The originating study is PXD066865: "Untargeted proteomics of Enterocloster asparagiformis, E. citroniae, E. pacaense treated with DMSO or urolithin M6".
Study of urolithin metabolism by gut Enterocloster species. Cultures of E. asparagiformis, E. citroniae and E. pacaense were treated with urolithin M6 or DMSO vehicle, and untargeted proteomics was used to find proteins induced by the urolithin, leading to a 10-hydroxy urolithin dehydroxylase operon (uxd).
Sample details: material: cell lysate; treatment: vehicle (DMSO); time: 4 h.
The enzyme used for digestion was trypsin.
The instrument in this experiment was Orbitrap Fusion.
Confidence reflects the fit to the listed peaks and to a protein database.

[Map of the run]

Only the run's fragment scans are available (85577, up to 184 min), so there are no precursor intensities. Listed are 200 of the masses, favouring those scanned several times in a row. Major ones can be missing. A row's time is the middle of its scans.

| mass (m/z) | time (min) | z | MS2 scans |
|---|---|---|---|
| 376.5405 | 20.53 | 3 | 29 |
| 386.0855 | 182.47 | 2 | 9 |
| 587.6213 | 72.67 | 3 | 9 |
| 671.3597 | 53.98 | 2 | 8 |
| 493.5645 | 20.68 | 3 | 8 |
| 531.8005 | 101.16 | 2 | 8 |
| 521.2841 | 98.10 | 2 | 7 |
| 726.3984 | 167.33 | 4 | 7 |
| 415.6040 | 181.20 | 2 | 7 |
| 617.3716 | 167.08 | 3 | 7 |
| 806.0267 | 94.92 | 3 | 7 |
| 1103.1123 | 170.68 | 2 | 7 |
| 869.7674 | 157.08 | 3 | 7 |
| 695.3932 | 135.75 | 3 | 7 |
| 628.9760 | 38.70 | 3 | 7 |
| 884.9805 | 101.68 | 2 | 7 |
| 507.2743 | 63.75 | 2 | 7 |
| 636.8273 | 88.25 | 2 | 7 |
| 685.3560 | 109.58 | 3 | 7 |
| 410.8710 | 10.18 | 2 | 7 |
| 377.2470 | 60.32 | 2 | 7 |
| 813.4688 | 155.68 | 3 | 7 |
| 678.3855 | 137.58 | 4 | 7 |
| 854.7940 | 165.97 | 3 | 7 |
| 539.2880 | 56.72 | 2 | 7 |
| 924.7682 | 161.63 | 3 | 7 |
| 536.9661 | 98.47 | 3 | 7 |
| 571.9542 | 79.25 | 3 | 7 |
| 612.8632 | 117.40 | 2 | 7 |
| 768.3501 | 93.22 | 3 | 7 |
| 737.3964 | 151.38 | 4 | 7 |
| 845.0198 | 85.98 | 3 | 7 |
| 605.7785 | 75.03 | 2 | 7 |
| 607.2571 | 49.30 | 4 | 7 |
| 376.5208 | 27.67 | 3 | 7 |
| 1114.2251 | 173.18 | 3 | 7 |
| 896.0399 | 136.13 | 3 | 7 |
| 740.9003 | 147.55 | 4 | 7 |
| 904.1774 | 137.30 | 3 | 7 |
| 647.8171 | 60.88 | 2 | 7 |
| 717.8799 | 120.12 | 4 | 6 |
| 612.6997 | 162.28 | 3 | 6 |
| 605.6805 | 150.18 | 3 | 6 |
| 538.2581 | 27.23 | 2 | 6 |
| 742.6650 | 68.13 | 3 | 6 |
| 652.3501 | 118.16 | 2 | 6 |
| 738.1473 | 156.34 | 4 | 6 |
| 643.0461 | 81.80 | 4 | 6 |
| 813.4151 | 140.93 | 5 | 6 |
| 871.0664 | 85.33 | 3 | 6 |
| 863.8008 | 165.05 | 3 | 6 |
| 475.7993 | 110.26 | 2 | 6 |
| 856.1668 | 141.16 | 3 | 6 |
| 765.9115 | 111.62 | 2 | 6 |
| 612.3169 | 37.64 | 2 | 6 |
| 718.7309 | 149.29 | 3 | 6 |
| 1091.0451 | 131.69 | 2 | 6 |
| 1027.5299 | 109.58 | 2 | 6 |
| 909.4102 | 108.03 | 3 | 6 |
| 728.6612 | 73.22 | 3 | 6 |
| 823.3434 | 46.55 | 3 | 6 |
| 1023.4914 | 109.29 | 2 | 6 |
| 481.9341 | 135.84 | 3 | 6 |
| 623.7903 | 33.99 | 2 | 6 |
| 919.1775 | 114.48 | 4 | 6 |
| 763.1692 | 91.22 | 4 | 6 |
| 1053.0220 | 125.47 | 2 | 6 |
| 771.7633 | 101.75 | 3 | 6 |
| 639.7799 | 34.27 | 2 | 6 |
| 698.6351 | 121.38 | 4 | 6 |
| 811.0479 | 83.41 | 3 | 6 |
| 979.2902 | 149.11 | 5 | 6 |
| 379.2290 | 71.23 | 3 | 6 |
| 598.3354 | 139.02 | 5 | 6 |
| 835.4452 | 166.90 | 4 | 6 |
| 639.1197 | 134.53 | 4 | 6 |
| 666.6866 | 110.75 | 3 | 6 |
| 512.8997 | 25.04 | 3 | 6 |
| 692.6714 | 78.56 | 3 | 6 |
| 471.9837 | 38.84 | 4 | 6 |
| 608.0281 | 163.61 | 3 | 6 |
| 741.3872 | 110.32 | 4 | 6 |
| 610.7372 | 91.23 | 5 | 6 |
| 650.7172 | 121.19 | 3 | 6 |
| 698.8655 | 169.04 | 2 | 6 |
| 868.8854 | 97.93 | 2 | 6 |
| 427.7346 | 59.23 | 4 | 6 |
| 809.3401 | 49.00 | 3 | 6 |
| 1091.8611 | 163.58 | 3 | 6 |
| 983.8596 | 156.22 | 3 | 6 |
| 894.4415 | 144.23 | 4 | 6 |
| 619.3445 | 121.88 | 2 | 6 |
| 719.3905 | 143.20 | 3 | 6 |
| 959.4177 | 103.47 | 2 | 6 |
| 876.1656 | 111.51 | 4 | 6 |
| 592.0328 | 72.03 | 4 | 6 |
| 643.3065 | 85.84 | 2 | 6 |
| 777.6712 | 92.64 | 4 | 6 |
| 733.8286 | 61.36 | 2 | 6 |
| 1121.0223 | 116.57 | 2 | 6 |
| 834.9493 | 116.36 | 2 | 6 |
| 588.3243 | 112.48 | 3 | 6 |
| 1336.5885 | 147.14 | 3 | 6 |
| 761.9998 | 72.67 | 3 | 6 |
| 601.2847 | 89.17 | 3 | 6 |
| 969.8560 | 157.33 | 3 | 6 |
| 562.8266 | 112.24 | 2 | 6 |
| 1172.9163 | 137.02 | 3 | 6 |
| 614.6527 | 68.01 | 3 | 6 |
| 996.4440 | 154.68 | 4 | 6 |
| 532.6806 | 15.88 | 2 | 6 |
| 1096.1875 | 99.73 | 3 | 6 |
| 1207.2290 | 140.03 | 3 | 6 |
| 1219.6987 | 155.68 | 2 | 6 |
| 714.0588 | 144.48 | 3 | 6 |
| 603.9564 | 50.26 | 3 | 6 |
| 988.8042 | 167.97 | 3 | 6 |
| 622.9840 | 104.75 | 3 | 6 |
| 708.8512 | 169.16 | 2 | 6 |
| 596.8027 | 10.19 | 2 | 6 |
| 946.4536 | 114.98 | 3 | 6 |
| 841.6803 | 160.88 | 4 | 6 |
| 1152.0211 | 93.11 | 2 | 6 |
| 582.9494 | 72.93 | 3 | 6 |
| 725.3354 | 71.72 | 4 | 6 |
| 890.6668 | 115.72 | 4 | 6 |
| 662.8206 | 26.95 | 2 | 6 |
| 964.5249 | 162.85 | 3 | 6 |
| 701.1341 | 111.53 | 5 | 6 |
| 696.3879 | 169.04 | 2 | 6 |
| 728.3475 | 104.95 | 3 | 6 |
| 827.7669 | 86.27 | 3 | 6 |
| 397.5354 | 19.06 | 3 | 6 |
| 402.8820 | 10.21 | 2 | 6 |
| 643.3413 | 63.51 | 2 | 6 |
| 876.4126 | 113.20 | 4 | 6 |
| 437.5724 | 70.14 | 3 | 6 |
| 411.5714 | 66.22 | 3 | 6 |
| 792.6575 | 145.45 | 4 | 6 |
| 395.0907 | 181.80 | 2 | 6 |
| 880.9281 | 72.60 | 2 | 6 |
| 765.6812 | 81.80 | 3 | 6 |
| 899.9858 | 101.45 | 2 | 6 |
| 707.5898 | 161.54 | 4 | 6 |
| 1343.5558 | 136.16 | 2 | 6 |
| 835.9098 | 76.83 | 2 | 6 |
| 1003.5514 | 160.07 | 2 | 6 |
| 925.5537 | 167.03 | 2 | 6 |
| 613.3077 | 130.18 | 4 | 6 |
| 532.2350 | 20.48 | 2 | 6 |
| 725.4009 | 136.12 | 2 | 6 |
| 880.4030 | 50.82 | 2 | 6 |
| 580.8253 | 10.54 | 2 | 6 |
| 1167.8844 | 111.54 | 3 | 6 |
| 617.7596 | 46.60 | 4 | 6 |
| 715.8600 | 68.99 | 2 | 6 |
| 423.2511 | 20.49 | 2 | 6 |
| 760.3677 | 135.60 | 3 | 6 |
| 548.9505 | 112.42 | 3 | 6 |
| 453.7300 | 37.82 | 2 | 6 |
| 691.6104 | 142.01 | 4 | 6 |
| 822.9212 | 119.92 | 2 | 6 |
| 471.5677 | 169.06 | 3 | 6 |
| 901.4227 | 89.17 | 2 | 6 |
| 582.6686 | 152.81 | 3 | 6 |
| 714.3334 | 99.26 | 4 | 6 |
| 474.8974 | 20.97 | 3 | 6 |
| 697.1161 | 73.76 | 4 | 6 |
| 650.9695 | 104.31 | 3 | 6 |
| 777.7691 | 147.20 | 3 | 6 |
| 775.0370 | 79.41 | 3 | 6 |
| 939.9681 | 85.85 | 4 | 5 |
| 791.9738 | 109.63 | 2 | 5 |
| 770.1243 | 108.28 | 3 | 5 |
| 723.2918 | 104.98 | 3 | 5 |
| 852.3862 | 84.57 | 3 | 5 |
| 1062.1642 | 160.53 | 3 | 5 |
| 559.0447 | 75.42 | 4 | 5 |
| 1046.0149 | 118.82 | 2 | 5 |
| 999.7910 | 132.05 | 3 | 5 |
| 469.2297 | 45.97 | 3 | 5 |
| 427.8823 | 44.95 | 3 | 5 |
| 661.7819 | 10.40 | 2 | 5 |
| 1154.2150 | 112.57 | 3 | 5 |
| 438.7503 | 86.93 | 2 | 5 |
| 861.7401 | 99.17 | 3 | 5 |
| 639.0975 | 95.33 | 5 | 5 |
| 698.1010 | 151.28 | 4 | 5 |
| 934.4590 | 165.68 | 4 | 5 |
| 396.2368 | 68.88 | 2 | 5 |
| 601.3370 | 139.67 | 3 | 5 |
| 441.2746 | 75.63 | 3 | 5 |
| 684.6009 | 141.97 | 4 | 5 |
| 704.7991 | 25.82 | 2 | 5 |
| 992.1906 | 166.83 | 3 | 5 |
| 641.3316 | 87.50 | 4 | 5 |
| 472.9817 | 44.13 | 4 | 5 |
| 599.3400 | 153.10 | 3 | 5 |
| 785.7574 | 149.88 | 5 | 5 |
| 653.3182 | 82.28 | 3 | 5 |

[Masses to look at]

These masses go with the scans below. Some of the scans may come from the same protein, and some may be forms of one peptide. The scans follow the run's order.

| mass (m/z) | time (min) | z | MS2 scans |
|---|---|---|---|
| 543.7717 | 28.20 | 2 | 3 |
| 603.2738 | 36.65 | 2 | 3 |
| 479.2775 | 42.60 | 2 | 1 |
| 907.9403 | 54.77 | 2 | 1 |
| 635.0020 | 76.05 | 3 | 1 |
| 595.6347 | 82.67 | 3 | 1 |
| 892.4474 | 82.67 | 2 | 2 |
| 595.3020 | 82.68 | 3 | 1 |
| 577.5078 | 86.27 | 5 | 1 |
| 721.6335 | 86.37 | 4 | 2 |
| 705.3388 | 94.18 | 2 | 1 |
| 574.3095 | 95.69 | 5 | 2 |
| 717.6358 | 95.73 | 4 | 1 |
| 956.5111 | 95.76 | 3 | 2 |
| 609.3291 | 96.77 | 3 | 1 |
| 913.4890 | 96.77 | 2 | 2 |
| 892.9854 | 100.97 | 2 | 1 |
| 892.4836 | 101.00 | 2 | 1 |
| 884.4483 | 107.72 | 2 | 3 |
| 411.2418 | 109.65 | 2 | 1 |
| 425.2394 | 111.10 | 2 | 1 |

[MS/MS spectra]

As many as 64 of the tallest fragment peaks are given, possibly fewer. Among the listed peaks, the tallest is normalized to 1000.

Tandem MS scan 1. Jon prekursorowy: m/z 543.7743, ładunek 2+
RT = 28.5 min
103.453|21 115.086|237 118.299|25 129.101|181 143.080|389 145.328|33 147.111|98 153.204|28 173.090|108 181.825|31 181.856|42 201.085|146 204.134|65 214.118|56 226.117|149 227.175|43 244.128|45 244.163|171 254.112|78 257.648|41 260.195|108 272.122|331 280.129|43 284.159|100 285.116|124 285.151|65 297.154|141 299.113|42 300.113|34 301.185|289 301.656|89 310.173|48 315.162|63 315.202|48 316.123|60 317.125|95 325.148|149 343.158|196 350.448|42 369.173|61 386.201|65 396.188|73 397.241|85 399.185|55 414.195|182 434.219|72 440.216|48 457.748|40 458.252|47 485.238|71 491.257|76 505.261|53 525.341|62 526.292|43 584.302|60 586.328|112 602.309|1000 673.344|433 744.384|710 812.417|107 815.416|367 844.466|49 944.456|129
Marked peaks: 147.111 is y(1); 204.134 is y(2); 434.219 is y(4); 505.261 is y(5); 602.309 is y(6); 301.656 is y(6)++; 673.344 is y(7); 744.384 is y(8); 815.416 is y(9); 944.456 is y(10); 143.080 is b(2); 272.122 is b(3); 343.158 is b(4); 414.195 is b(5); 485.238 is b(6); 129.101 is y(1)-H2O; 315.162 is y(3)-H2O; 584.302 is y(6)-H2O; 254.112 is b(3)-H2O; 325.148 is b(4)-H2O; 396.188 is b(5)-H2O; 115.086 is a(2); 244.128 is a(3); 386.201 is a(5); 173.090 is internal AT; 201.085 is internal AE; 214.118 is internal AAA; 399.185 is internal PATE
Candidate: AAEAAAPATEGK (secure, 99%)

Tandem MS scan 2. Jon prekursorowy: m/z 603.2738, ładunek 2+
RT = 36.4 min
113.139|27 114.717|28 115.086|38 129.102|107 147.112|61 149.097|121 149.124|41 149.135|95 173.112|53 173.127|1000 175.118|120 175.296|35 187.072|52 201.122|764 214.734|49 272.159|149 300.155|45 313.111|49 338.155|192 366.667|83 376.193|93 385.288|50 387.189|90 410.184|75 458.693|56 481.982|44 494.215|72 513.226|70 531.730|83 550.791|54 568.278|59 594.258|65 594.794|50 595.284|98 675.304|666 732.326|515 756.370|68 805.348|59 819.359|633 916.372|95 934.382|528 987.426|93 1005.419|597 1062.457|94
Marked peaks: 175.118 is y(1); 376.193 is y(3); 675.304 is y(6); 338.155 is y(6)++; 732.326 is y(7); 366.667 is y(7)++; 819.359 is y(8); 410.184 is y(8)++; 934.382 is y(9); 1005.419 is y(10); 201.122 is b(2); 272.159 is b(3); 387.189 is b(4); 916.372 is y(9)-H2O; 458.693 is y(9)-H2O++; 494.215 is y(10)-H2O++; 513.226 is b(6)-H2O; 173.127 is a(2); 187.072 is internal AD; 300.155 is internal LAD
Candidate: SLADSGPSDNSR (secure, 99%)

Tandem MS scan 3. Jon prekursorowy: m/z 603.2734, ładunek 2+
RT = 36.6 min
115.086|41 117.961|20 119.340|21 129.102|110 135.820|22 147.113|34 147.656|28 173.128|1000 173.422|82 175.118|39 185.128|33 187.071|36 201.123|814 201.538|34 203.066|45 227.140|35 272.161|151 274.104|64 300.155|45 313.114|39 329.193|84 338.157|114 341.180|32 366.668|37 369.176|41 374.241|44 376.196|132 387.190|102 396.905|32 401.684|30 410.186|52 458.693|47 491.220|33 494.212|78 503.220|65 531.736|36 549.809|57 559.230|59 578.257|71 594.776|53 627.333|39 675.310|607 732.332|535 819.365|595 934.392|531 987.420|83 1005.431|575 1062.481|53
Same precursor as scan 2 and at about the same time. Recurring here: that scan's y(6), y(6)++, y(7), y(7)++, y(8), y(8)++, y(9) and y(10).
Marked peaks: 175.118 is y(1); 376.196 is y(3); 491.220 is y(4); 578.257 is y(5); 675.310 is y(6); 338.157 is y(6)++; 732.332 is y(7); 366.668 is y(7)++; 819.365 is y(8); 410.186 is y(8)++; 934.392 is y(9); 1005.431 is y(10); 503.220 is y(10)++; 201.123 is b(2); 272.161 is b(3); 387.190 is b(4); 458.693 is y(9)-H2O++; 987.420 is y(10)-H2O; 494.212 is y(10)-H2O++; 369.176 is b(4)-H2O; 173.128 is a(2); 185.128 is internal LA; 187.071 is internal AD; 203.066 is internal DS; 274.104 is internal ADS; 300.155 is internal LAD
Candidate: SLADSGPSDNSR (secure, 99%)

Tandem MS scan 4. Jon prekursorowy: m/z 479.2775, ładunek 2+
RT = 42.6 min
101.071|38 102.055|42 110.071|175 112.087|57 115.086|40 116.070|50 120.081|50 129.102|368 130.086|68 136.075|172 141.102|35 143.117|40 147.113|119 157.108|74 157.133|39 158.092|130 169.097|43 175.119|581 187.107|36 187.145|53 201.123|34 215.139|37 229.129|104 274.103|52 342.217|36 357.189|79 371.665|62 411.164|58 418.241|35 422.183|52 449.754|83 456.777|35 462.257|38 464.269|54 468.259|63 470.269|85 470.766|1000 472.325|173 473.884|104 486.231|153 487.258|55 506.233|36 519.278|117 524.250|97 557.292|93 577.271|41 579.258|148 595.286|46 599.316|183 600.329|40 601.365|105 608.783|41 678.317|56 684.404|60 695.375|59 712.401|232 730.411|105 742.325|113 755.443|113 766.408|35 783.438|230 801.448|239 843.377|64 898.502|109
Marked peaks: 175.119 is y(1); 472.325 is y(4); 601.365 is y(5); 730.411 is y(6); 801.448 is y(7); 357.189 is b(3); 486.231 is b(4); 599.316 is b(5); 712.401 is b(6); 783.438 is b(7); 157.108 is y(1)-H2O; 158.092 is y(1)-NH3; 229.129 is y(2)-NH3; 342.217 is y(3)-NH3; 695.375 is b(6)-NH3; 766.408 is b(7)-NH3; 684.404 is a(6); 755.443 is a(7); 470.269 is p-H2O++; 470.766 is p-NH3++; 102.055 is imm E; 112.087 is imm R-NH3
Candidate: RAEELLAR (secure, 99%)

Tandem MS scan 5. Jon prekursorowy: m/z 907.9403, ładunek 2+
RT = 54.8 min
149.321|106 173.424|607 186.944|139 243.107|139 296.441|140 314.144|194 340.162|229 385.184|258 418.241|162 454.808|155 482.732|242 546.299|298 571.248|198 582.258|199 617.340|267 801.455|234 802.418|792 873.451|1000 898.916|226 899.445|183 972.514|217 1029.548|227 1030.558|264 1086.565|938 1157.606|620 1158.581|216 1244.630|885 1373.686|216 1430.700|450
Marked peaks: 418.241 is y(4); 546.299 is y(6); 617.340 is y(7); 802.418 is y(10); 873.451 is y(11); 972.514 is y(12); 1029.548 is y(13); 1086.565 is y(14); 1157.606 is y(15); 1244.630 is y(16); 1373.686 is y(17); 1430.700 is y(18); 243.107 is b(4); 314.144 is b(5); 385.184 is b(6); 571.248 is b(8); 1030.558 is y(13) isotope
Candidate: AGGGAAGESAGGVAGGAAGASVGR (secure, 99%)

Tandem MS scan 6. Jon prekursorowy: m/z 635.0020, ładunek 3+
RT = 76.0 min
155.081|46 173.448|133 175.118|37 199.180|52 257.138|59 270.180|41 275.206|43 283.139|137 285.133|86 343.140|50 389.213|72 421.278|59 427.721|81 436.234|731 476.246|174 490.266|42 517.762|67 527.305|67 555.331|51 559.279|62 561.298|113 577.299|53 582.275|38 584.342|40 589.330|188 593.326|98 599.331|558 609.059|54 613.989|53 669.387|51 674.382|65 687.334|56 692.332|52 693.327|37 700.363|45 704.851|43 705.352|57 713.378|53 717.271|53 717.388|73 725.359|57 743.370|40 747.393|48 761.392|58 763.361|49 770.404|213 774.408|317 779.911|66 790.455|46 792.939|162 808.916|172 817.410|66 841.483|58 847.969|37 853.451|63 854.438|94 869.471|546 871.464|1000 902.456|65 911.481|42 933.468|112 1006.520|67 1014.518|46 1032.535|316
Marked peaks: 389.213 is y(4); 476.246 is y(5); 589.330 is y(6); 717.388 is y(7); 774.408 is y(8); 871.464 is y(9); 436.234 is y(9)++; 517.762 is y(10)++; 817.410 is y(16)++; 902.456 is y(18)++; 270.180 is b(3); 584.342 is b(6); 770.404 is b(8); 869.471 is b(9); 1032.535 is b(10); 700.363 is y(7)-NH3; 853.451 is y(9)-H2O; 854.438 is y(9)-NH3; 427.721 is y(9)-NH3++; 1014.518 is b(10)-H2O; 155.081 is internal PG; 283.139 is internal PGQ
Candidate: VGLADKADVYPGQLSGGQK (secure, 99%)

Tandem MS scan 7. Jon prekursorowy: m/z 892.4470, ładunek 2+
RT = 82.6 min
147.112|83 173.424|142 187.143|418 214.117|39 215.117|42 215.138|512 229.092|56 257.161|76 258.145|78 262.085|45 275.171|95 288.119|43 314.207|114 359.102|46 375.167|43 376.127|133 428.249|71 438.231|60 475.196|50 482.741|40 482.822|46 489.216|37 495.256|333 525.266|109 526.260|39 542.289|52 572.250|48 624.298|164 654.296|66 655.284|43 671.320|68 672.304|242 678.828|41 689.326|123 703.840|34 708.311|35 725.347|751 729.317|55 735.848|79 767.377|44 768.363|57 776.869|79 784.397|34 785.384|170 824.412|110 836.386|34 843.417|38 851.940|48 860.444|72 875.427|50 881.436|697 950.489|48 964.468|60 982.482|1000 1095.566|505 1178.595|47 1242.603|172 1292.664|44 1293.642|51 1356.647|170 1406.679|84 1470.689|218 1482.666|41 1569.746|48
Marked peaks: 147.112 is y(1); 275.171 is y(2); 438.231 is y(3); 495.256 is y(4); 624.298 is y(5); 725.347 is y(6); 824.412 is y(7); 881.436 is y(8); 982.482 is y(9); 1095.566 is y(10); 1242.603 is y(11); 1356.647 is y(12); 678.828 is y(12)++; 1470.689 is y(13); 735.848 is y(13)++; 1569.746 is y(14); 785.384 is y(14)++; 215.138 is b(2); 314.207 is b(3); 428.249 is b(4); 542.289 is b(5); 689.326 is b(6); 257.161 is y(2)-H2O; 258.145 is y(2)-NH3; 708.311 is y(6)-NH3; 964.468 is y(9)-H2O; 482.741 is y(9)-H2O++; 776.869 is y(14)-NH3++; 525.266 is b(5)-NH3; 671.320 is b(6)-H2O; 672.304 is b(6)-NH3; 784.397 is b(7)-H2O; 187.143 is a(2); 860.444 is p-CH4SO++; 214.117 is internal VN; 229.092 is internal NN; 262.085 is internal NM(ox); 288.119 is internal TEG; 375.167 is internal NM(ox)I; 376.127 is internal NNM(ox); 475.196 is internal VNNM(ox)
Candidate: TLVNNM(ox)ITGVTEGYQK (secure, 99%)

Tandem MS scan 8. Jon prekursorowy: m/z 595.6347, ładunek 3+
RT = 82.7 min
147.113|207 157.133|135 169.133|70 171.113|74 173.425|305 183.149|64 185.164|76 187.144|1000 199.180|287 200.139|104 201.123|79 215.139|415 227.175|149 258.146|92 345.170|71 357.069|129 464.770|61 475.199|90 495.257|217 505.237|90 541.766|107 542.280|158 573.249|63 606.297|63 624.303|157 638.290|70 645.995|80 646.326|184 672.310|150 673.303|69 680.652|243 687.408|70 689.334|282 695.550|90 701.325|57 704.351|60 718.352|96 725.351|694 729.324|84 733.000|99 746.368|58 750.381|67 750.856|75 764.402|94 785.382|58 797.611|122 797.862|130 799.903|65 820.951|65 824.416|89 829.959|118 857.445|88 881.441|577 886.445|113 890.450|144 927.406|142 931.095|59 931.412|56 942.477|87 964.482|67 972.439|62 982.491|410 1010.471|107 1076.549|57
Marked peaks: 147.113 is y(1); 495.257 is y(4); 624.303 is y(5); 725.351 is y(6); 824.416 is y(7); 881.441 is y(8); 982.491 is y(9); 785.382 is y(14)++; 215.139 is b(2); 689.334 is b(6); 258.146 is y(2)-NH3; 606.297 is y(5)-H2O; 964.482 is y(9)-H2O; 672.310 is b(6)-NH3; 886.445 is b(8)-NH3; 942.477 is b(9)-H2O; 187.144 is a(2); 201.123 is internal VT; 475.199 is internal VNNM(ox)
Candidate: TLVNNM(ox)ITGVTEGYQK as its M+1 isotope (secure, 99%)

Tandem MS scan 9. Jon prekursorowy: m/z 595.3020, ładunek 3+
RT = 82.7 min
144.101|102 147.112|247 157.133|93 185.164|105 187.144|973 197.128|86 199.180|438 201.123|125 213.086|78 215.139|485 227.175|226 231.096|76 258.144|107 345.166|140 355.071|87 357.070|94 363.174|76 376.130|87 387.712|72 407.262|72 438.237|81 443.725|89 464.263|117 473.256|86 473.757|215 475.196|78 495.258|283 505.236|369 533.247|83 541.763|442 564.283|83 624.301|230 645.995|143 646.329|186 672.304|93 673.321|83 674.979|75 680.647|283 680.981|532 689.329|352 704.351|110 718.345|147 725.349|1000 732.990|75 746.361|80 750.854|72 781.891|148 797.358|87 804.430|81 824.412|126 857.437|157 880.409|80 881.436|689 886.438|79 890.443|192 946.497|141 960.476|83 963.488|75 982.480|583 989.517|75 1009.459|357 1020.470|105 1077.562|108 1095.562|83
The same neutral mass as scan 7, in a different charge state and at about the same time. The peaks in common include that scan's y(3), y(4), y(5), y(6), y(7), y(8), y(9) and y(10).
Marked peaks: 147.112 is y(1); 438.237 is y(3); 495.258 is y(4); 624.301 is y(5); 725.349 is y(6); 363.174 is y(6)++; 824.412 is y(7); 881.436 is y(8); 982.480 is y(9); 1095.562 is y(10); 215.139 is b(2); 689.329 is b(6); 960.476 is b(9); 258.144 is y(2)-NH3; 1077.562 is y(10)-H2O; 197.128 is b(2)-H2O; 672.304 is b(6)-NH3; 886.438 is b(8)-NH3; 187.144 is a(2); 201.123 is internal VT; 213.086 is internal TE-H2O; 231.096 is internal TE; 376.130 is internal NNM(ox); 475.196 is internal VNNM(ox)
Candidate: TLVNNM(ox)ITGVTEGYQK (secure, 99%)

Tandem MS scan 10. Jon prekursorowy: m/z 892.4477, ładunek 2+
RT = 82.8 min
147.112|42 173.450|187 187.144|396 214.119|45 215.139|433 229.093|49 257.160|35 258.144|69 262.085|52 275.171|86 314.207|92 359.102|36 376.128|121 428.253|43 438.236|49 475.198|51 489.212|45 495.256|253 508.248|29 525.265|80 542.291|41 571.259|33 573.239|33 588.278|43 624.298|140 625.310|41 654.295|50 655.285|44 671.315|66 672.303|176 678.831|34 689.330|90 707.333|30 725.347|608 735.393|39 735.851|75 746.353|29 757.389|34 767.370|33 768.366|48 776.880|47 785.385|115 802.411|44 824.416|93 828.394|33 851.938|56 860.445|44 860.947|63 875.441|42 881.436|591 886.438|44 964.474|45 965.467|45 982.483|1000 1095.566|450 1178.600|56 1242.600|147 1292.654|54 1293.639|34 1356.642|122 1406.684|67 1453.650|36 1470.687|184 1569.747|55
Same precursor as scan 7 and at about the same time. Recurring here: scan 7's y(10), y(11), y(12), y(12)++, y(13), y(13)++, y(14) and y(14)++.
Marked peaks: 147.112 is y(1); 275.171 is y(2); 438.236 is y(3); 495.256 is y(4); 624.298 is y(5); 725.347 is y(6); 824.416 is y(7); 881.436 is y(8); 982.483 is y(9); 1095.566 is y(10); 1242.600 is y(11); 1356.642 is y(12); 678.831 is y(12)++; 1470.687 is y(13); 735.851 is y(13)++; 1569.747 is y(14); 785.385 is y(14)++; 215.139 is b(2); 314.207 is b(3); 428.253 is b(4); 542.291 is b(5); 689.330 is b(6); 802.411 is b(7); 257.160 is y(2)-H2O; 258.144 is y(2)-NH3; 707.333 is y(6)-H2O; 964.474 is y(9)-H2O; 965.467 is y(9)-NH3; 1178.600 is y(11)-CH4SO; 1292.654 is y(12)-CH4SO; 1406.684 is y(13)-CH4SO; 1453.650 is y(13)-NH3; 525.265 is b(5)-NH3; 671.315 is b(6)-H2O; 672.303 is b(6)-NH3; 886.438 is b(8)-NH3; 187.144 is a(2); 860.445 is p-CH4SO++; 214.119 is internal VN; 229.093 is internal NN; 262.085 is internal NM(ox); 376.128 is internal NNM(ox); 475.198 is internal VNNM(ox); 489.212 is internal NNM(ox)I; 860.947 is p-CH4SO++ isotope
Candidate: TLVNNM(ox)ITGVTEGYQK (secure, 99%)

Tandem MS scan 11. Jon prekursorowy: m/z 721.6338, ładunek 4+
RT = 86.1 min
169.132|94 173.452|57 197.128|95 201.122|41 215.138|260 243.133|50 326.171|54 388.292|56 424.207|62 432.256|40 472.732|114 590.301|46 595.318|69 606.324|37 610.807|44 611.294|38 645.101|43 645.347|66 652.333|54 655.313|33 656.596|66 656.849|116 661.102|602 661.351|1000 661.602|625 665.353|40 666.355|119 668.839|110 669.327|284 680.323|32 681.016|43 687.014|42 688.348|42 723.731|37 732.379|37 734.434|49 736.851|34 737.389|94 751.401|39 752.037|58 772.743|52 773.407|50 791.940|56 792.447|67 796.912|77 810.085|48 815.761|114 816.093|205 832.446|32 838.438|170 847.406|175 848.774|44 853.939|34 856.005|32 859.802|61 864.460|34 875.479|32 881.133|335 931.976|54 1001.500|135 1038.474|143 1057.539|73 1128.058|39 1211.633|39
Marked peaks: 388.292 is y(3); 734.434 is y(13)++; 791.940 is y(14)++; 856.005 is y(15)++; 723.731 is y(19)+++; 772.743 is y(20)+++; 815.761 is y(21)+++; 848.774 is y(22)+++; 881.133 is y(23)+++; 661.102 is y(23)++++; 243.133 is b(2); 215.138 is a(2); 661.351 is y(23)++++ isotope; 661.602 is y(23)++++ 2nd isotope; 792.447 is y(14)++ isotope; 816.093 is y(21)+++ isotope
Candidate: ELPVEM(ox)SIEEKDGQIIVSRPNDLKK (probable, 90%)

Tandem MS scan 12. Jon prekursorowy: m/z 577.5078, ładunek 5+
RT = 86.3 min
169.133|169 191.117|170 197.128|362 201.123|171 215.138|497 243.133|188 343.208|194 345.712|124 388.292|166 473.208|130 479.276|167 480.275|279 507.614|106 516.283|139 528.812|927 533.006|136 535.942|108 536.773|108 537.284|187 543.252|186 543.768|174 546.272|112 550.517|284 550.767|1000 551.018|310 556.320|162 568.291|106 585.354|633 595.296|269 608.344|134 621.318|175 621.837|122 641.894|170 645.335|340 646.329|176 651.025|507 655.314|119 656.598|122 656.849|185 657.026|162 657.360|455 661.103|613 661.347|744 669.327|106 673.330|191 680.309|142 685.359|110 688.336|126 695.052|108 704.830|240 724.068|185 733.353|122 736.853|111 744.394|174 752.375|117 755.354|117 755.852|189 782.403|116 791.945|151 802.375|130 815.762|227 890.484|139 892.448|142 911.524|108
Same neutral mass as scan 11, at another charge and at about the same time. Shared peaks include that scan's b(2), y(3), y(14)++ and y(21)+++.
Marked peaks: 388.292 is y(3); 479.276 is y(8)++; 528.812 is y(9)++; 585.354 is y(10)++; 641.894 is y(11)++; 791.945 is y(14)++; 657.026 is y(17)+++; 815.762 is y(21)+++; 243.133 is b(2); 568.291 is b(5); 802.375 is b(7); 911.524 is y(16)-H2O++; 215.138 is a(2); 343.208 is internal VSR; 473.208 is internal PVEM(ox)
Candidate: ELPVEM(ox)SIEEKDGQIIVSRPNDLKK (probable, 90%)

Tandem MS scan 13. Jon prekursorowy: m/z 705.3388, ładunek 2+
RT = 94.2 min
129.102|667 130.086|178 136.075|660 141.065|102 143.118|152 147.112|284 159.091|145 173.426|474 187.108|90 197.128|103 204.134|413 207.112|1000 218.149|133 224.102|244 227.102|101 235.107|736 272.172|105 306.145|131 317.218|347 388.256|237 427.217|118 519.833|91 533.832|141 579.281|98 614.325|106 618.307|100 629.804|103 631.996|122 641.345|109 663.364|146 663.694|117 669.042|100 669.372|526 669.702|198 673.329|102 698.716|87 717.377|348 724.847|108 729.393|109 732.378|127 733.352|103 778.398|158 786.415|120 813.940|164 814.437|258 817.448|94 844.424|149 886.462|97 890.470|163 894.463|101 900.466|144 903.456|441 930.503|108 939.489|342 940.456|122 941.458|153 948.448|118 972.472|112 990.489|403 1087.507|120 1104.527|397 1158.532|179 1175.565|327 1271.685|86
Marked peaks: 147.112 is y(1); 204.134 is y(2); 317.218 is y(3); 388.256 is y(4); 717.377 is y(7); 903.456 is y(8); 990.489 is y(9); 1104.527 is y(10); 1175.565 is y(11); 235.107 is b(2); 306.145 is b(3); 129.102 is y(1)-H2O; 130.086 is y(1)-NH3; 187.108 is y(2)-NH3; 972.472 is y(9)-H2O; 1087.507 is y(10)-NH3; 1158.532 is y(11)-NH3; 579.281 is y(11)-H2O++; 207.112 is a(2); 136.075 is imm Y; 159.091 is imm W
Candidate: AYANSWDDVALGK (secure, 99%)

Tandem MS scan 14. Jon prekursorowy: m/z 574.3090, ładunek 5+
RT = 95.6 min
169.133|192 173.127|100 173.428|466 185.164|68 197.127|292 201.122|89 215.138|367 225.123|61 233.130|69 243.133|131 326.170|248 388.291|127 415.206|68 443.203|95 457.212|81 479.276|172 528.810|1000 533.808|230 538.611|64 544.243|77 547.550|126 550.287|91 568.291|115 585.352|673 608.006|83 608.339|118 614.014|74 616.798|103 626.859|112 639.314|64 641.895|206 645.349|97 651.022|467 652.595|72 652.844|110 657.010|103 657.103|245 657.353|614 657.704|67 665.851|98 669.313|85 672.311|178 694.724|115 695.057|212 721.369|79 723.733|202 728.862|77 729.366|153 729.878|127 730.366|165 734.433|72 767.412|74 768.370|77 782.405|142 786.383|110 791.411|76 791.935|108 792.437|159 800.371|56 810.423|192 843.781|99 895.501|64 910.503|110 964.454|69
Against scan 12, the neutral mass is about 15.99 Da lighter. The peaks in common include that scan's b(2), b(5), y(3), y(8)++, y(9)++, y(10)++ and y(11)++. Moved by the same mass, divided by the ion's charge: scan 12's y(21)+++ to 810.423.
Marked peaks: 388.291 is y(3); 479.276 is y(8)++; 528.810 is y(9)++; 585.352 is y(10)++; 641.895 is y(11)++; 734.433 is y(13)++; 614.014 is y(16)+++; 694.724 is y(18)+++; 723.733 is y(19)+++; 767.412 is y(20)+++; 810.423 is y(21)+++; 243.133 is b(2); 568.291 is b(5); 225.123 is b(2)-H2O; 550.287 is b(5)-H2O; 215.138 is a(2); 326.170 is internal PVE; 457.212 is internal PVEM; 544.243 is internal PVEMS; 695.057 is y(18)+++ isotope
Candidate: ELPVEMSIEEKDGQIIVSRPNDLKK (secure, 99%)

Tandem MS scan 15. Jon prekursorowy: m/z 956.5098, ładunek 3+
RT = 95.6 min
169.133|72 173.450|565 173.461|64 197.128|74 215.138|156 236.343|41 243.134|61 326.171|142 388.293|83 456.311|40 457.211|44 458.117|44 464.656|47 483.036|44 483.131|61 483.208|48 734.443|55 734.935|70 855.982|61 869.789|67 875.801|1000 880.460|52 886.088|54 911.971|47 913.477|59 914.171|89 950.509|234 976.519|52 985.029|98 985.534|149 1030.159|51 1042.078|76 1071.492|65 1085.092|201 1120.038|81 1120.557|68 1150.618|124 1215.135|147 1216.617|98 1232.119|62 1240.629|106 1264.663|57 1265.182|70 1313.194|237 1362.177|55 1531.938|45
The same neutral mass as scan 14, in a different charge state and at about the same time. The peaks in common include scan 14's b(2), y(3) and y(13)++.
Marked peaks: 388.293 is y(3); 734.443 is y(13)++; 855.982 is y(15)++; 985.029 is y(17)++; 1085.092 is y(19)++; 1150.618 is y(20)++; 1215.135 is y(21)++; 1264.663 is y(22)++; 1313.194 is y(23)++; 875.801 is y(23)+++; 243.134 is b(2); 1240.629 is b(22)++; 976.519 is y(17)-NH3++; 1232.119 is b(22)-NH3++; 215.138 is a(2); 950.509 is p-H2O+++; 326.171 is internal PVE; 457.211 is internal PVEM; 985.534 is y(17)++ isotope
Candidate: ELPVEMSIEEKDGQIIVSRPNDLKK (probable, 90%)

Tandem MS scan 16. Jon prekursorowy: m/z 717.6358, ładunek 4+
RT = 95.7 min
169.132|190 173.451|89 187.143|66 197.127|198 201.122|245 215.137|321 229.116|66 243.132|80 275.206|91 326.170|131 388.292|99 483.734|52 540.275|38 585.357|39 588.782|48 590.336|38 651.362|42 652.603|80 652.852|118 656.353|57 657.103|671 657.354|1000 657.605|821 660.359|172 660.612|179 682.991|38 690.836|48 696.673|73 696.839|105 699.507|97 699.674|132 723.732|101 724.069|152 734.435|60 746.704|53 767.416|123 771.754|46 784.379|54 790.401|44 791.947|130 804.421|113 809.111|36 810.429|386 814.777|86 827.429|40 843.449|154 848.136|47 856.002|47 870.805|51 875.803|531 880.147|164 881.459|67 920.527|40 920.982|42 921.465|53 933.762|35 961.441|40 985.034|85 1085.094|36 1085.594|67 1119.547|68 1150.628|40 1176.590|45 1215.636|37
The same neutral mass as scan 14, at another charge and at about the same time. Recurring here: that scan's b(2), y(3), y(10)++, y(13)++, y(19)+++, y(20)+++ and y(21)+++.
Marked peaks: 275.206 is y(2); 388.292 is y(3); 585.357 is y(10)++; 734.435 is y(13)++; 791.947 is y(14)++; 856.002 is y(15)++; 920.527 is y(16)++; 985.034 is y(17)++; 1085.094 is y(19)++; 723.732 is y(19)+++; 1150.628 is y(20)++; 767.416 is y(20)+++; 810.429 is y(21)+++; 843.449 is y(22)+++; 875.803 is y(23)+++; 657.103 is y(23)++++; 243.132 is b(2); 827.429 is b(22)+++; 881.459 is b(8)-H2O; 784.379 is b(14)-H2O++; 215.137 is a(2); 326.170 is internal PVE; 657.354 is y(23)++++ isotope; 657.605 is y(23)++++ 2nd isotope; 724.069 is y(19)+++ isotope; 1085.594 is y(19)++ isotope
Candidate: ELPVEMSIEEKDGQIIVSRPNDLKK (secure, 99%)

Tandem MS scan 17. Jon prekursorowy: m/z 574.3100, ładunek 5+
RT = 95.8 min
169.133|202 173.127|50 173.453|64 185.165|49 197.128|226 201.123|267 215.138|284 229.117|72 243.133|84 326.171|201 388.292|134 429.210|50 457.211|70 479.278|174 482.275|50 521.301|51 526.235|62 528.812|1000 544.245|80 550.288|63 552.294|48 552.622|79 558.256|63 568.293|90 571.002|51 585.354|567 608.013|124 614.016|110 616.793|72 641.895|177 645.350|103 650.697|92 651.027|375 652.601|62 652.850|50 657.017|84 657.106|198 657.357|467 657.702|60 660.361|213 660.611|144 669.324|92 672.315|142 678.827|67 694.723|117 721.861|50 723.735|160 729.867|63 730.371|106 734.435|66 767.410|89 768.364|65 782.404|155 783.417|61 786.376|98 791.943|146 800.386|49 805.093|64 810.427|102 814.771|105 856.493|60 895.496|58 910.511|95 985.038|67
Same neutral mass as scan 16, in a different charge state and at about the same time. Recurring here: that scan's y(3), y(10)++, y(13)++, y(14)++, y(17)++, y(19)+++, y(20)+++ and y(21)+++.
Marked peaks: 388.292 is y(3); 479.278 is y(8)++; 528.812 is y(9)++; 585.354 is y(10)++; 641.895 is y(11)++; 734.435 is y(13)++; 791.943 is y(14)++; 571.002 is y(15)+++; 614.016 is y(16)+++; 985.038 is y(17)++; 694.723 is y(18)+++; 723.735 is y(19)+++; 767.410 is y(20)+++; 810.427 is y(21)+++; 243.133 is b(2); 568.293 is b(5); 786.376 is b(7); 550.288 is b(5)-H2O; 768.364 is b(7)-H2O; 215.138 is a(2); 169.133 is internal PV-CO; 173.127 is internal SI-CO; 197.128 is internal PV; 201.123 is internal SI; 229.117 is internal VE; 326.171 is internal PVE; 429.210 is internal KDGQ; 457.211 is internal PVEM; 544.245 is internal PVEMS
Candidate: ELPVEMSIEEKDGQIIVSRPNDLKK (secure, 99%)

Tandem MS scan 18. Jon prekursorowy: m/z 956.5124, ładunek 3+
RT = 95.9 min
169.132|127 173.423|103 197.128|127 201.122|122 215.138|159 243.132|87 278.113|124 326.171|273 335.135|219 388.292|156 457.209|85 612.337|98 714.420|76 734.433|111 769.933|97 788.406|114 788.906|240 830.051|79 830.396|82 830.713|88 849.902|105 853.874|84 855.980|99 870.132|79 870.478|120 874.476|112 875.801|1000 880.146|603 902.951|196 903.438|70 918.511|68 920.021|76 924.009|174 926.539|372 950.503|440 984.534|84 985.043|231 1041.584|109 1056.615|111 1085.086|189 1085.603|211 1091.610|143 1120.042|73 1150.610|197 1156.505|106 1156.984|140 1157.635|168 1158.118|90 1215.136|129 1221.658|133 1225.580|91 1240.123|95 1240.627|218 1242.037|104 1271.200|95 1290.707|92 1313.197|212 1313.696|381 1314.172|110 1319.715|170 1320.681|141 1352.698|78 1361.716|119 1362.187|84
Same neutral mass as scan 16, at another charge and at about the same time. Shared peaks include scan 16's b(2), y(3), y(13)++, y(17)++, y(19)++, y(20)++ and y(23)+++.
Marked peaks: 388.292 is y(3); 714.420 is y(6); 1056.615 is y(9); 734.433 is y(13)++; 855.980 is y(15)++; 985.043 is y(17)++; 1041.584 is y(18)++; 1085.086 is y(19)++; 1150.610 is y(20)++; 1215.136 is y(21)++; 1313.197 is y(23)++; 875.801 is y(23)+++; 243.132 is b(2); 849.902 is b(15)++; 1240.627 is b(22)++; 1352.698 is b(24)-NH3++; 215.138 is a(2); 950.503 is p-H2O+++; 326.171 is internal PVE; 457.209 is internal PVEM; 1313.696 is y(23)++ isotope
Candidate: ELPVEMSIEEKDGQIIVSRPNDLKK (secure, 99%)

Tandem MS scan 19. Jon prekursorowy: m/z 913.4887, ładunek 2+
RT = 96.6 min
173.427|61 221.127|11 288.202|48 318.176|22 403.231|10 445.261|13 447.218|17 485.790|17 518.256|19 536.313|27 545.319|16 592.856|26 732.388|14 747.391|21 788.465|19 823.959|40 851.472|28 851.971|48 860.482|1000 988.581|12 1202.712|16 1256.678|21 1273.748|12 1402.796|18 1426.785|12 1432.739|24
Marked peaks: 318.176 is y(3); 447.218 is y(4); 518.256 is y(5); 732.388 is y(7); 1256.678 is y(13); 1426.785 is y(15)
Candidate: (ac)-M(ox)PIAVPAGVTVTIAEGNK (probable, 90%)

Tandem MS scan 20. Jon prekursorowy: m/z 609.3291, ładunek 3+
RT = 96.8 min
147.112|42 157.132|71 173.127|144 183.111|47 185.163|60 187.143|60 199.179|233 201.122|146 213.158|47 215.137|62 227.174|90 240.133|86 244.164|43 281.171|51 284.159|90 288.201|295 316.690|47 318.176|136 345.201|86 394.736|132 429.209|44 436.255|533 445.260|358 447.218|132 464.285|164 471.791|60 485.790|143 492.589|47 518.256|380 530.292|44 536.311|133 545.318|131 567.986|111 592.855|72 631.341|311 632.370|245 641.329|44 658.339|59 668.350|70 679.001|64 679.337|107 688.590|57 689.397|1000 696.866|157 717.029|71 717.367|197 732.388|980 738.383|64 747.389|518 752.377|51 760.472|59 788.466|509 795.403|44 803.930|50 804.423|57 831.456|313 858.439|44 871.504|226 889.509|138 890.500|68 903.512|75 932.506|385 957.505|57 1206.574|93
The same neutral mass as scan 19, in a different charge state and at about the same time. Recurring here: scan 19's y(3), y(4), y(5) and y(7).
Marked peaks: 147.112 is y(1); 318.176 is y(3); 447.218 is y(4); 518.256 is y(5); 631.341 is y(6); 732.388 is y(7); 831.456 is y(8); 932.506 is y(9); 738.383 is b(7); 795.403 is b(8); 429.209 is y(4)-H2O
Candidate: (ac)-M(ox)PIAVPAGVTVTIAEGNK (secure, 99%)

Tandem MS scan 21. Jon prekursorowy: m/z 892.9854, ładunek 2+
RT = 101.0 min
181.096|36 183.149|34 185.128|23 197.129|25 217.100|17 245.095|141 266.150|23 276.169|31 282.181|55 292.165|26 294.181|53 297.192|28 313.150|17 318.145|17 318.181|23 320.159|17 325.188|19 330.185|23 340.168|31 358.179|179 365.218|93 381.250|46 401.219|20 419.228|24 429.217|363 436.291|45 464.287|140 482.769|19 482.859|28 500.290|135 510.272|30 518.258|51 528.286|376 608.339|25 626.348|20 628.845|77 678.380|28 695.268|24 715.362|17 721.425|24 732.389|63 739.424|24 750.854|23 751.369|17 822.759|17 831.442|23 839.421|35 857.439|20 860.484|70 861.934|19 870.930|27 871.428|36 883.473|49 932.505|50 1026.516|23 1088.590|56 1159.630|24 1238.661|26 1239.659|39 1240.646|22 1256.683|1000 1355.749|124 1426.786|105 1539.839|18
Marked peaks: 318.181 is y(3); 518.258 is y(5); 732.389 is y(7); 932.505 is y(9); 1088.590 is y(11); 1159.630 is y(12); 1256.683 is y(13); 628.845 is y(13)++; 1355.749 is y(14); 678.380 is y(14)++; 1426.786 is y(15); 245.095 is b(2); 358.179 is b(3); 429.217 is b(4); 528.286 is b(5); 715.362 is y(7)-NH3; 1238.661 is y(13)-H2O; 1239.659 is y(13)-NH3; 181.096 is b(2)-CH4SO; 294.181 is b(3)-CH4SO; 340.168 is b(3)-H2O; 365.218 is b(4)-CH4SO; 464.287 is b(5)-CH4SO; 510.272 is b(5)-H2O; 217.100 is a(2); 330.185 is a(3); 401.219 is a(4); 500.290 is a(5); 860.484 is p-CH4SO++; 883.473 is p-H2O++; 185.128 is internal IA; 197.129 is internal VP; 282.181 is internal PIA; 325.188 is internal VPAG; 381.250 is internal PIAV
Candidate: M(ox)PIAVPAGVTVTIAEGNK as its M+1 isotope (secure, 99%)

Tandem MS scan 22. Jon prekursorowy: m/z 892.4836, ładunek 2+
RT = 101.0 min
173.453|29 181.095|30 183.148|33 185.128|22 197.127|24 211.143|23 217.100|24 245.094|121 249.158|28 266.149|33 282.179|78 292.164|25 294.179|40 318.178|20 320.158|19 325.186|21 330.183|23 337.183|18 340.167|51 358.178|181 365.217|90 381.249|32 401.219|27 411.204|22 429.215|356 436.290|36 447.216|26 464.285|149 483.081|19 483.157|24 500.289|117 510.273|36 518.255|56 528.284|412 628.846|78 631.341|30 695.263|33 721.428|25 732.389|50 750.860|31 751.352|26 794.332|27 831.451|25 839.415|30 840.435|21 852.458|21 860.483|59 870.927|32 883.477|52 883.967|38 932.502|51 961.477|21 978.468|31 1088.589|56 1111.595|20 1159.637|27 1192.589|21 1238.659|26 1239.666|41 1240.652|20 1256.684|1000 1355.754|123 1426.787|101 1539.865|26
Relative to scan 19, this peptide measures about 42.01 Da lighter. Recurring here: scan 19's y(3), y(4), y(5), y(7), y(13) and y(15).
Marked peaks: 318.178 is y(3); 447.216 is y(4); 518.255 is y(5); 631.341 is y(6); 732.389 is y(7); 831.451 is y(8); 932.502 is y(9); 1088.589 is y(11); 1159.637 is y(12); 1256.684 is y(13); 628.846 is y(13)++; 1355.754 is y(14); 1426.787 is y(15); 1539.865 is y(16); 245.094 is b(2); 358.178 is b(3); 429.215 is b(4); 528.284 is b(5); 852.458 is b(9); 1238.659 is y(13)-H2O; 1239.666 is y(13)-NH3; 181.095 is b(2)-CH4SO; 294.179 is b(3)-CH4SO; 340.167 is b(3)-H2O; 365.217 is b(4)-CH4SO; 411.204 is b(4)-H2O; 464.285 is b(5)-CH4SO; 510.273 is b(5)-H2O; 217.100 is a(2); 330.183 is a(3); 401.219 is a(4); 500.289 is a(5); 860.483 is p-CH4SO++; 883.477 is p-H2O++; 883.967 is p-NH3++; 183.148 is internal PI-CO; 185.128 is internal IA; 197.127 is internal VP; 211.143 is internal PI; 282.179 is internal PIA; 325.186 is internal VPAG; 381.249 is internal PIAV
Candidate: M(ox)PIAVPAGVTVTIAEGNK (secure, 99%)

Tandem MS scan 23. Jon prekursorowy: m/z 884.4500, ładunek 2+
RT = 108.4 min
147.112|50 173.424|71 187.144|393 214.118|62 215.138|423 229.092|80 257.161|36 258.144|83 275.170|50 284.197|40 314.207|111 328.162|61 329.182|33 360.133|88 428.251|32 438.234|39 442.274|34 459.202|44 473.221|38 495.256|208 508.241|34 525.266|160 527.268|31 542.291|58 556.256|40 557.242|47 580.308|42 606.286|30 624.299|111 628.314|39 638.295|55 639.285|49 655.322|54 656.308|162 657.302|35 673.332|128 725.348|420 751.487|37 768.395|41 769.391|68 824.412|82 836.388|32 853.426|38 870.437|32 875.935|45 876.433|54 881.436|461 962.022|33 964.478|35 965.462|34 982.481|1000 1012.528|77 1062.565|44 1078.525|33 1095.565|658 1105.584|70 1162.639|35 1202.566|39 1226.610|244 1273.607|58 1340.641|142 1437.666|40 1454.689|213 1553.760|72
Against scan 7, this peptide measures about 15.99 Da lighter. Shared peaks include that scan's y(3), y(4), y(5), y(6), y(7), y(8), y(9) and y(10). Moved by the same mass: scan 7's b(6) to 673.332, y(11) to 1226.610, y(12) to 1340.641, y(13) to 1454.689, y(14) to 1553.760.
Marked peaks: 147.112 is y(1); 275.170 is y(2); 438.234 is y(3); 495.256 is y(4); 624.299 is y(5); 725.348 is y(6); 824.412 is y(7); 881.436 is y(8); 982.481 is y(9); 1095.565 is y(10); 1226.610 is y(11); 1340.641 is y(12); 1454.689 is y(13); 1553.760 is y(14); 215.138 is b(2); 314.207 is b(3); 428.251 is b(4); 542.291 is b(5); 673.332 is b(6); 257.161 is y(2)-H2O; 258.144 is y(2)-NH3; 606.286 is y(5)-H2O; 964.478 is y(9)-H2O; 965.462 is y(9)-NH3; 1437.666 is y(13)-NH3; 525.266 is b(5)-NH3; 655.322 is b(6)-H2O; 656.308 is b(6)-NH3; 769.391 is b(7)-NH3; 870.437 is b(8)-NH3; 187.144 is a(2); 875.935 is p-NH3++; 214.118 is internal VN; 229.092 is internal NN; 328.162 is internal VNN; 360.133 is internal NNM; 459.202 is internal VNNM; 876.433 is p-NH3++ isotope
Candidate: TLVNNMITGVTEGYQK (secure, 99%)

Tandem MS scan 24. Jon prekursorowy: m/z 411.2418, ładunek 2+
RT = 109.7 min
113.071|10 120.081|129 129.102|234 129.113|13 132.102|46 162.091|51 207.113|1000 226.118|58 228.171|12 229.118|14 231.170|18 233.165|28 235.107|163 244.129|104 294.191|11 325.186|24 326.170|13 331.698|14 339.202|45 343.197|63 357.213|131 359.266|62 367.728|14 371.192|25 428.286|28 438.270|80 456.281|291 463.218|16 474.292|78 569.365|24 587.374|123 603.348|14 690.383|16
Marked peaks: 132.102 is y(1); 231.170 is y(2); 359.266 is y(3); 474.292 is y(4); 587.374 is y(5); 294.191 is y(5)++; 367.728 is y(6)++; 235.107 is b(2); 463.218 is b(4); 690.383 is b(6); 456.281 is y(4)-H2O; 569.365 is y(5)-H2O; 207.113 is a(2); 228.171 is internal KV; 229.118 is internal LD; 244.129 is internal DK; 343.197 is internal DKV; 357.213 is internal LDK; 120.081 is imm F
Candidate: SFLDKVL (secure, 99%)

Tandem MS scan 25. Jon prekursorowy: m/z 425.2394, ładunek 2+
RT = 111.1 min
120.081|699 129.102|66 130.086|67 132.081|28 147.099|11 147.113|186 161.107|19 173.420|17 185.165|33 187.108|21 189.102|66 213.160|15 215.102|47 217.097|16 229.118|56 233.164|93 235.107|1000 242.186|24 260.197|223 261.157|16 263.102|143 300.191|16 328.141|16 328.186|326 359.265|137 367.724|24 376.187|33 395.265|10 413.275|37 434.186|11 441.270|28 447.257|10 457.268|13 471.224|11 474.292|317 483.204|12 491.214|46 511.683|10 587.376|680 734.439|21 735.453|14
Relative to scan 24, this peptide measures about 28.00 Da heavier. The peaks in common include that scan's y(3), y(4), y(5) and y(6)++. Moved by the same mass: scan 24's b(2) to 263.102, b(4) to 491.214.
Marked peaks: 359.265 is y(3); 474.292 is y(4); 587.376 is y(5); 734.439 is y(6); 367.724 is y(6)++; 263.102 is b(2); 376.187 is b(3); 491.214 is b(4); 213.160 is y(2)-H2O; 457.268 is y(4)-NH3; 235.107 is a(2); 229.118 is internal LD; 233.164 is internal FL-CO; 261.157 is internal FL; 120.081 is imm F
Candidate: (fo)-SFLDKVL (uncertain, 55%) / S(fo)FLDKVL (outside chance, 30%) / anything else (outside chance, 15%)
Too few site-determining ions to place the modification firmly.

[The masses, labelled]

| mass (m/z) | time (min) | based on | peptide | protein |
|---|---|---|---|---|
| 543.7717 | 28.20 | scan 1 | AAEAAAPATEGK | BMP family ABC transporter substrate-binding protein (A0AA41FAK8) |
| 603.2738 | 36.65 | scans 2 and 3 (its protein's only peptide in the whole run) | SLADSGPSDNSR | carA (rests on one peptide) |
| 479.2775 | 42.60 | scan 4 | RAEELLAR | ABC transporter, ATP-binding protein (C0D0B1) |
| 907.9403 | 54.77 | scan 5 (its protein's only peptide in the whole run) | AGGGAAGESAGGVAGGAAGASVGR | Stage 0 sporulation protein A homolog (A0ABV2FSK2) (rests on one peptide) |
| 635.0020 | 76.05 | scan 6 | VGLADKADVYPGQLSGGQK | ABC transporter, ATP-binding protein (C0D0B1) |
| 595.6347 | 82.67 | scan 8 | TLVNNM(ox)ITGVTEGYQK as its M+1 isotope | rplF |
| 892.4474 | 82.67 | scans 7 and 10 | TLVNNM(ox)ITGVTEGYQK | rplF |
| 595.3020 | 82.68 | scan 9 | TLVNNM(ox)ITGVTEGYQK | rplF |
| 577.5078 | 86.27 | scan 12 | ELPVEM(ox)SIEEKDGQIIVSRPNDLKK | rplF |
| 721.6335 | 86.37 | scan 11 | ELPVEM(ox)SIEEKDGQIIVSRPNDLKK | rplF |
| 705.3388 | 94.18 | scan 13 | AYANSWDDVALGK | BMP family ABC transporter substrate-binding protein (A0AA41FAK8) |
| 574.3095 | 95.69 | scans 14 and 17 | ELPVEMSIEEKDGQIIVSRPNDLKK | rplF |
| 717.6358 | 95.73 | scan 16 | ELPVEMSIEEKDGQIIVSRPNDLKK | rplF |
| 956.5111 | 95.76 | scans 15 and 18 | ELPVEMSIEEKDGQIIVSRPNDLKK | rplF |
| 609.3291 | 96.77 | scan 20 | (ac)-M(ox)PIAVPAGVTVTIAEGNK | rplF |
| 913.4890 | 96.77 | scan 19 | (ac)-M(ox)PIAVPAGVTVTIAEGNK | rplF |
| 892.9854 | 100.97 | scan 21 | M(ox)PIAVPAGVTVTIAEGNK as its M+1 isotope | rplF |
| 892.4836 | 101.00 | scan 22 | M(ox)PIAVPAGVTVTIAEGNK | rplF |
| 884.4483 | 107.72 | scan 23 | TLVNNMITGVTEGYQK | rplF |
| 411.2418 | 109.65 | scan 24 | SFLDKVL | ABC transporter, ATP-binding protein (C0D0B1) |
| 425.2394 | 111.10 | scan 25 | (fo)-SFLDKVL (site uncertain) | ABC transporter, ATP-binding protein (C0D0B1) |

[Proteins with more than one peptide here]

- Scans 1 and 13: 2 peptides of BMP family ABC transporter substrate-binding protein (ABID13_003854, A0AA41FAK8, Enterocloster citroniae). These scans cover residues 58-69 and 236-248 of its 374 residues.
- Scans 4, 6, 24 and 25: 3 peptides of ABC transporter, ATP-binding protein (CLOSTASPAR_02694, C0D0B1, [Clostridium] asparagiforme). These scans cover residues 7-33 and 125-131 of its 131 residues.
- Scans 7, 8, 9, 10, 11, 12, 14, 15, 16, 17, 18, 19, 20, 21, 22 and 23: 3 peptides of Large ribosomal subunit protein uL6 (rplF, C0CVH2, [Clostridium] asparagiforme). These scans cover residues 1-18, 31-55 and 65-80 of its 174 residues.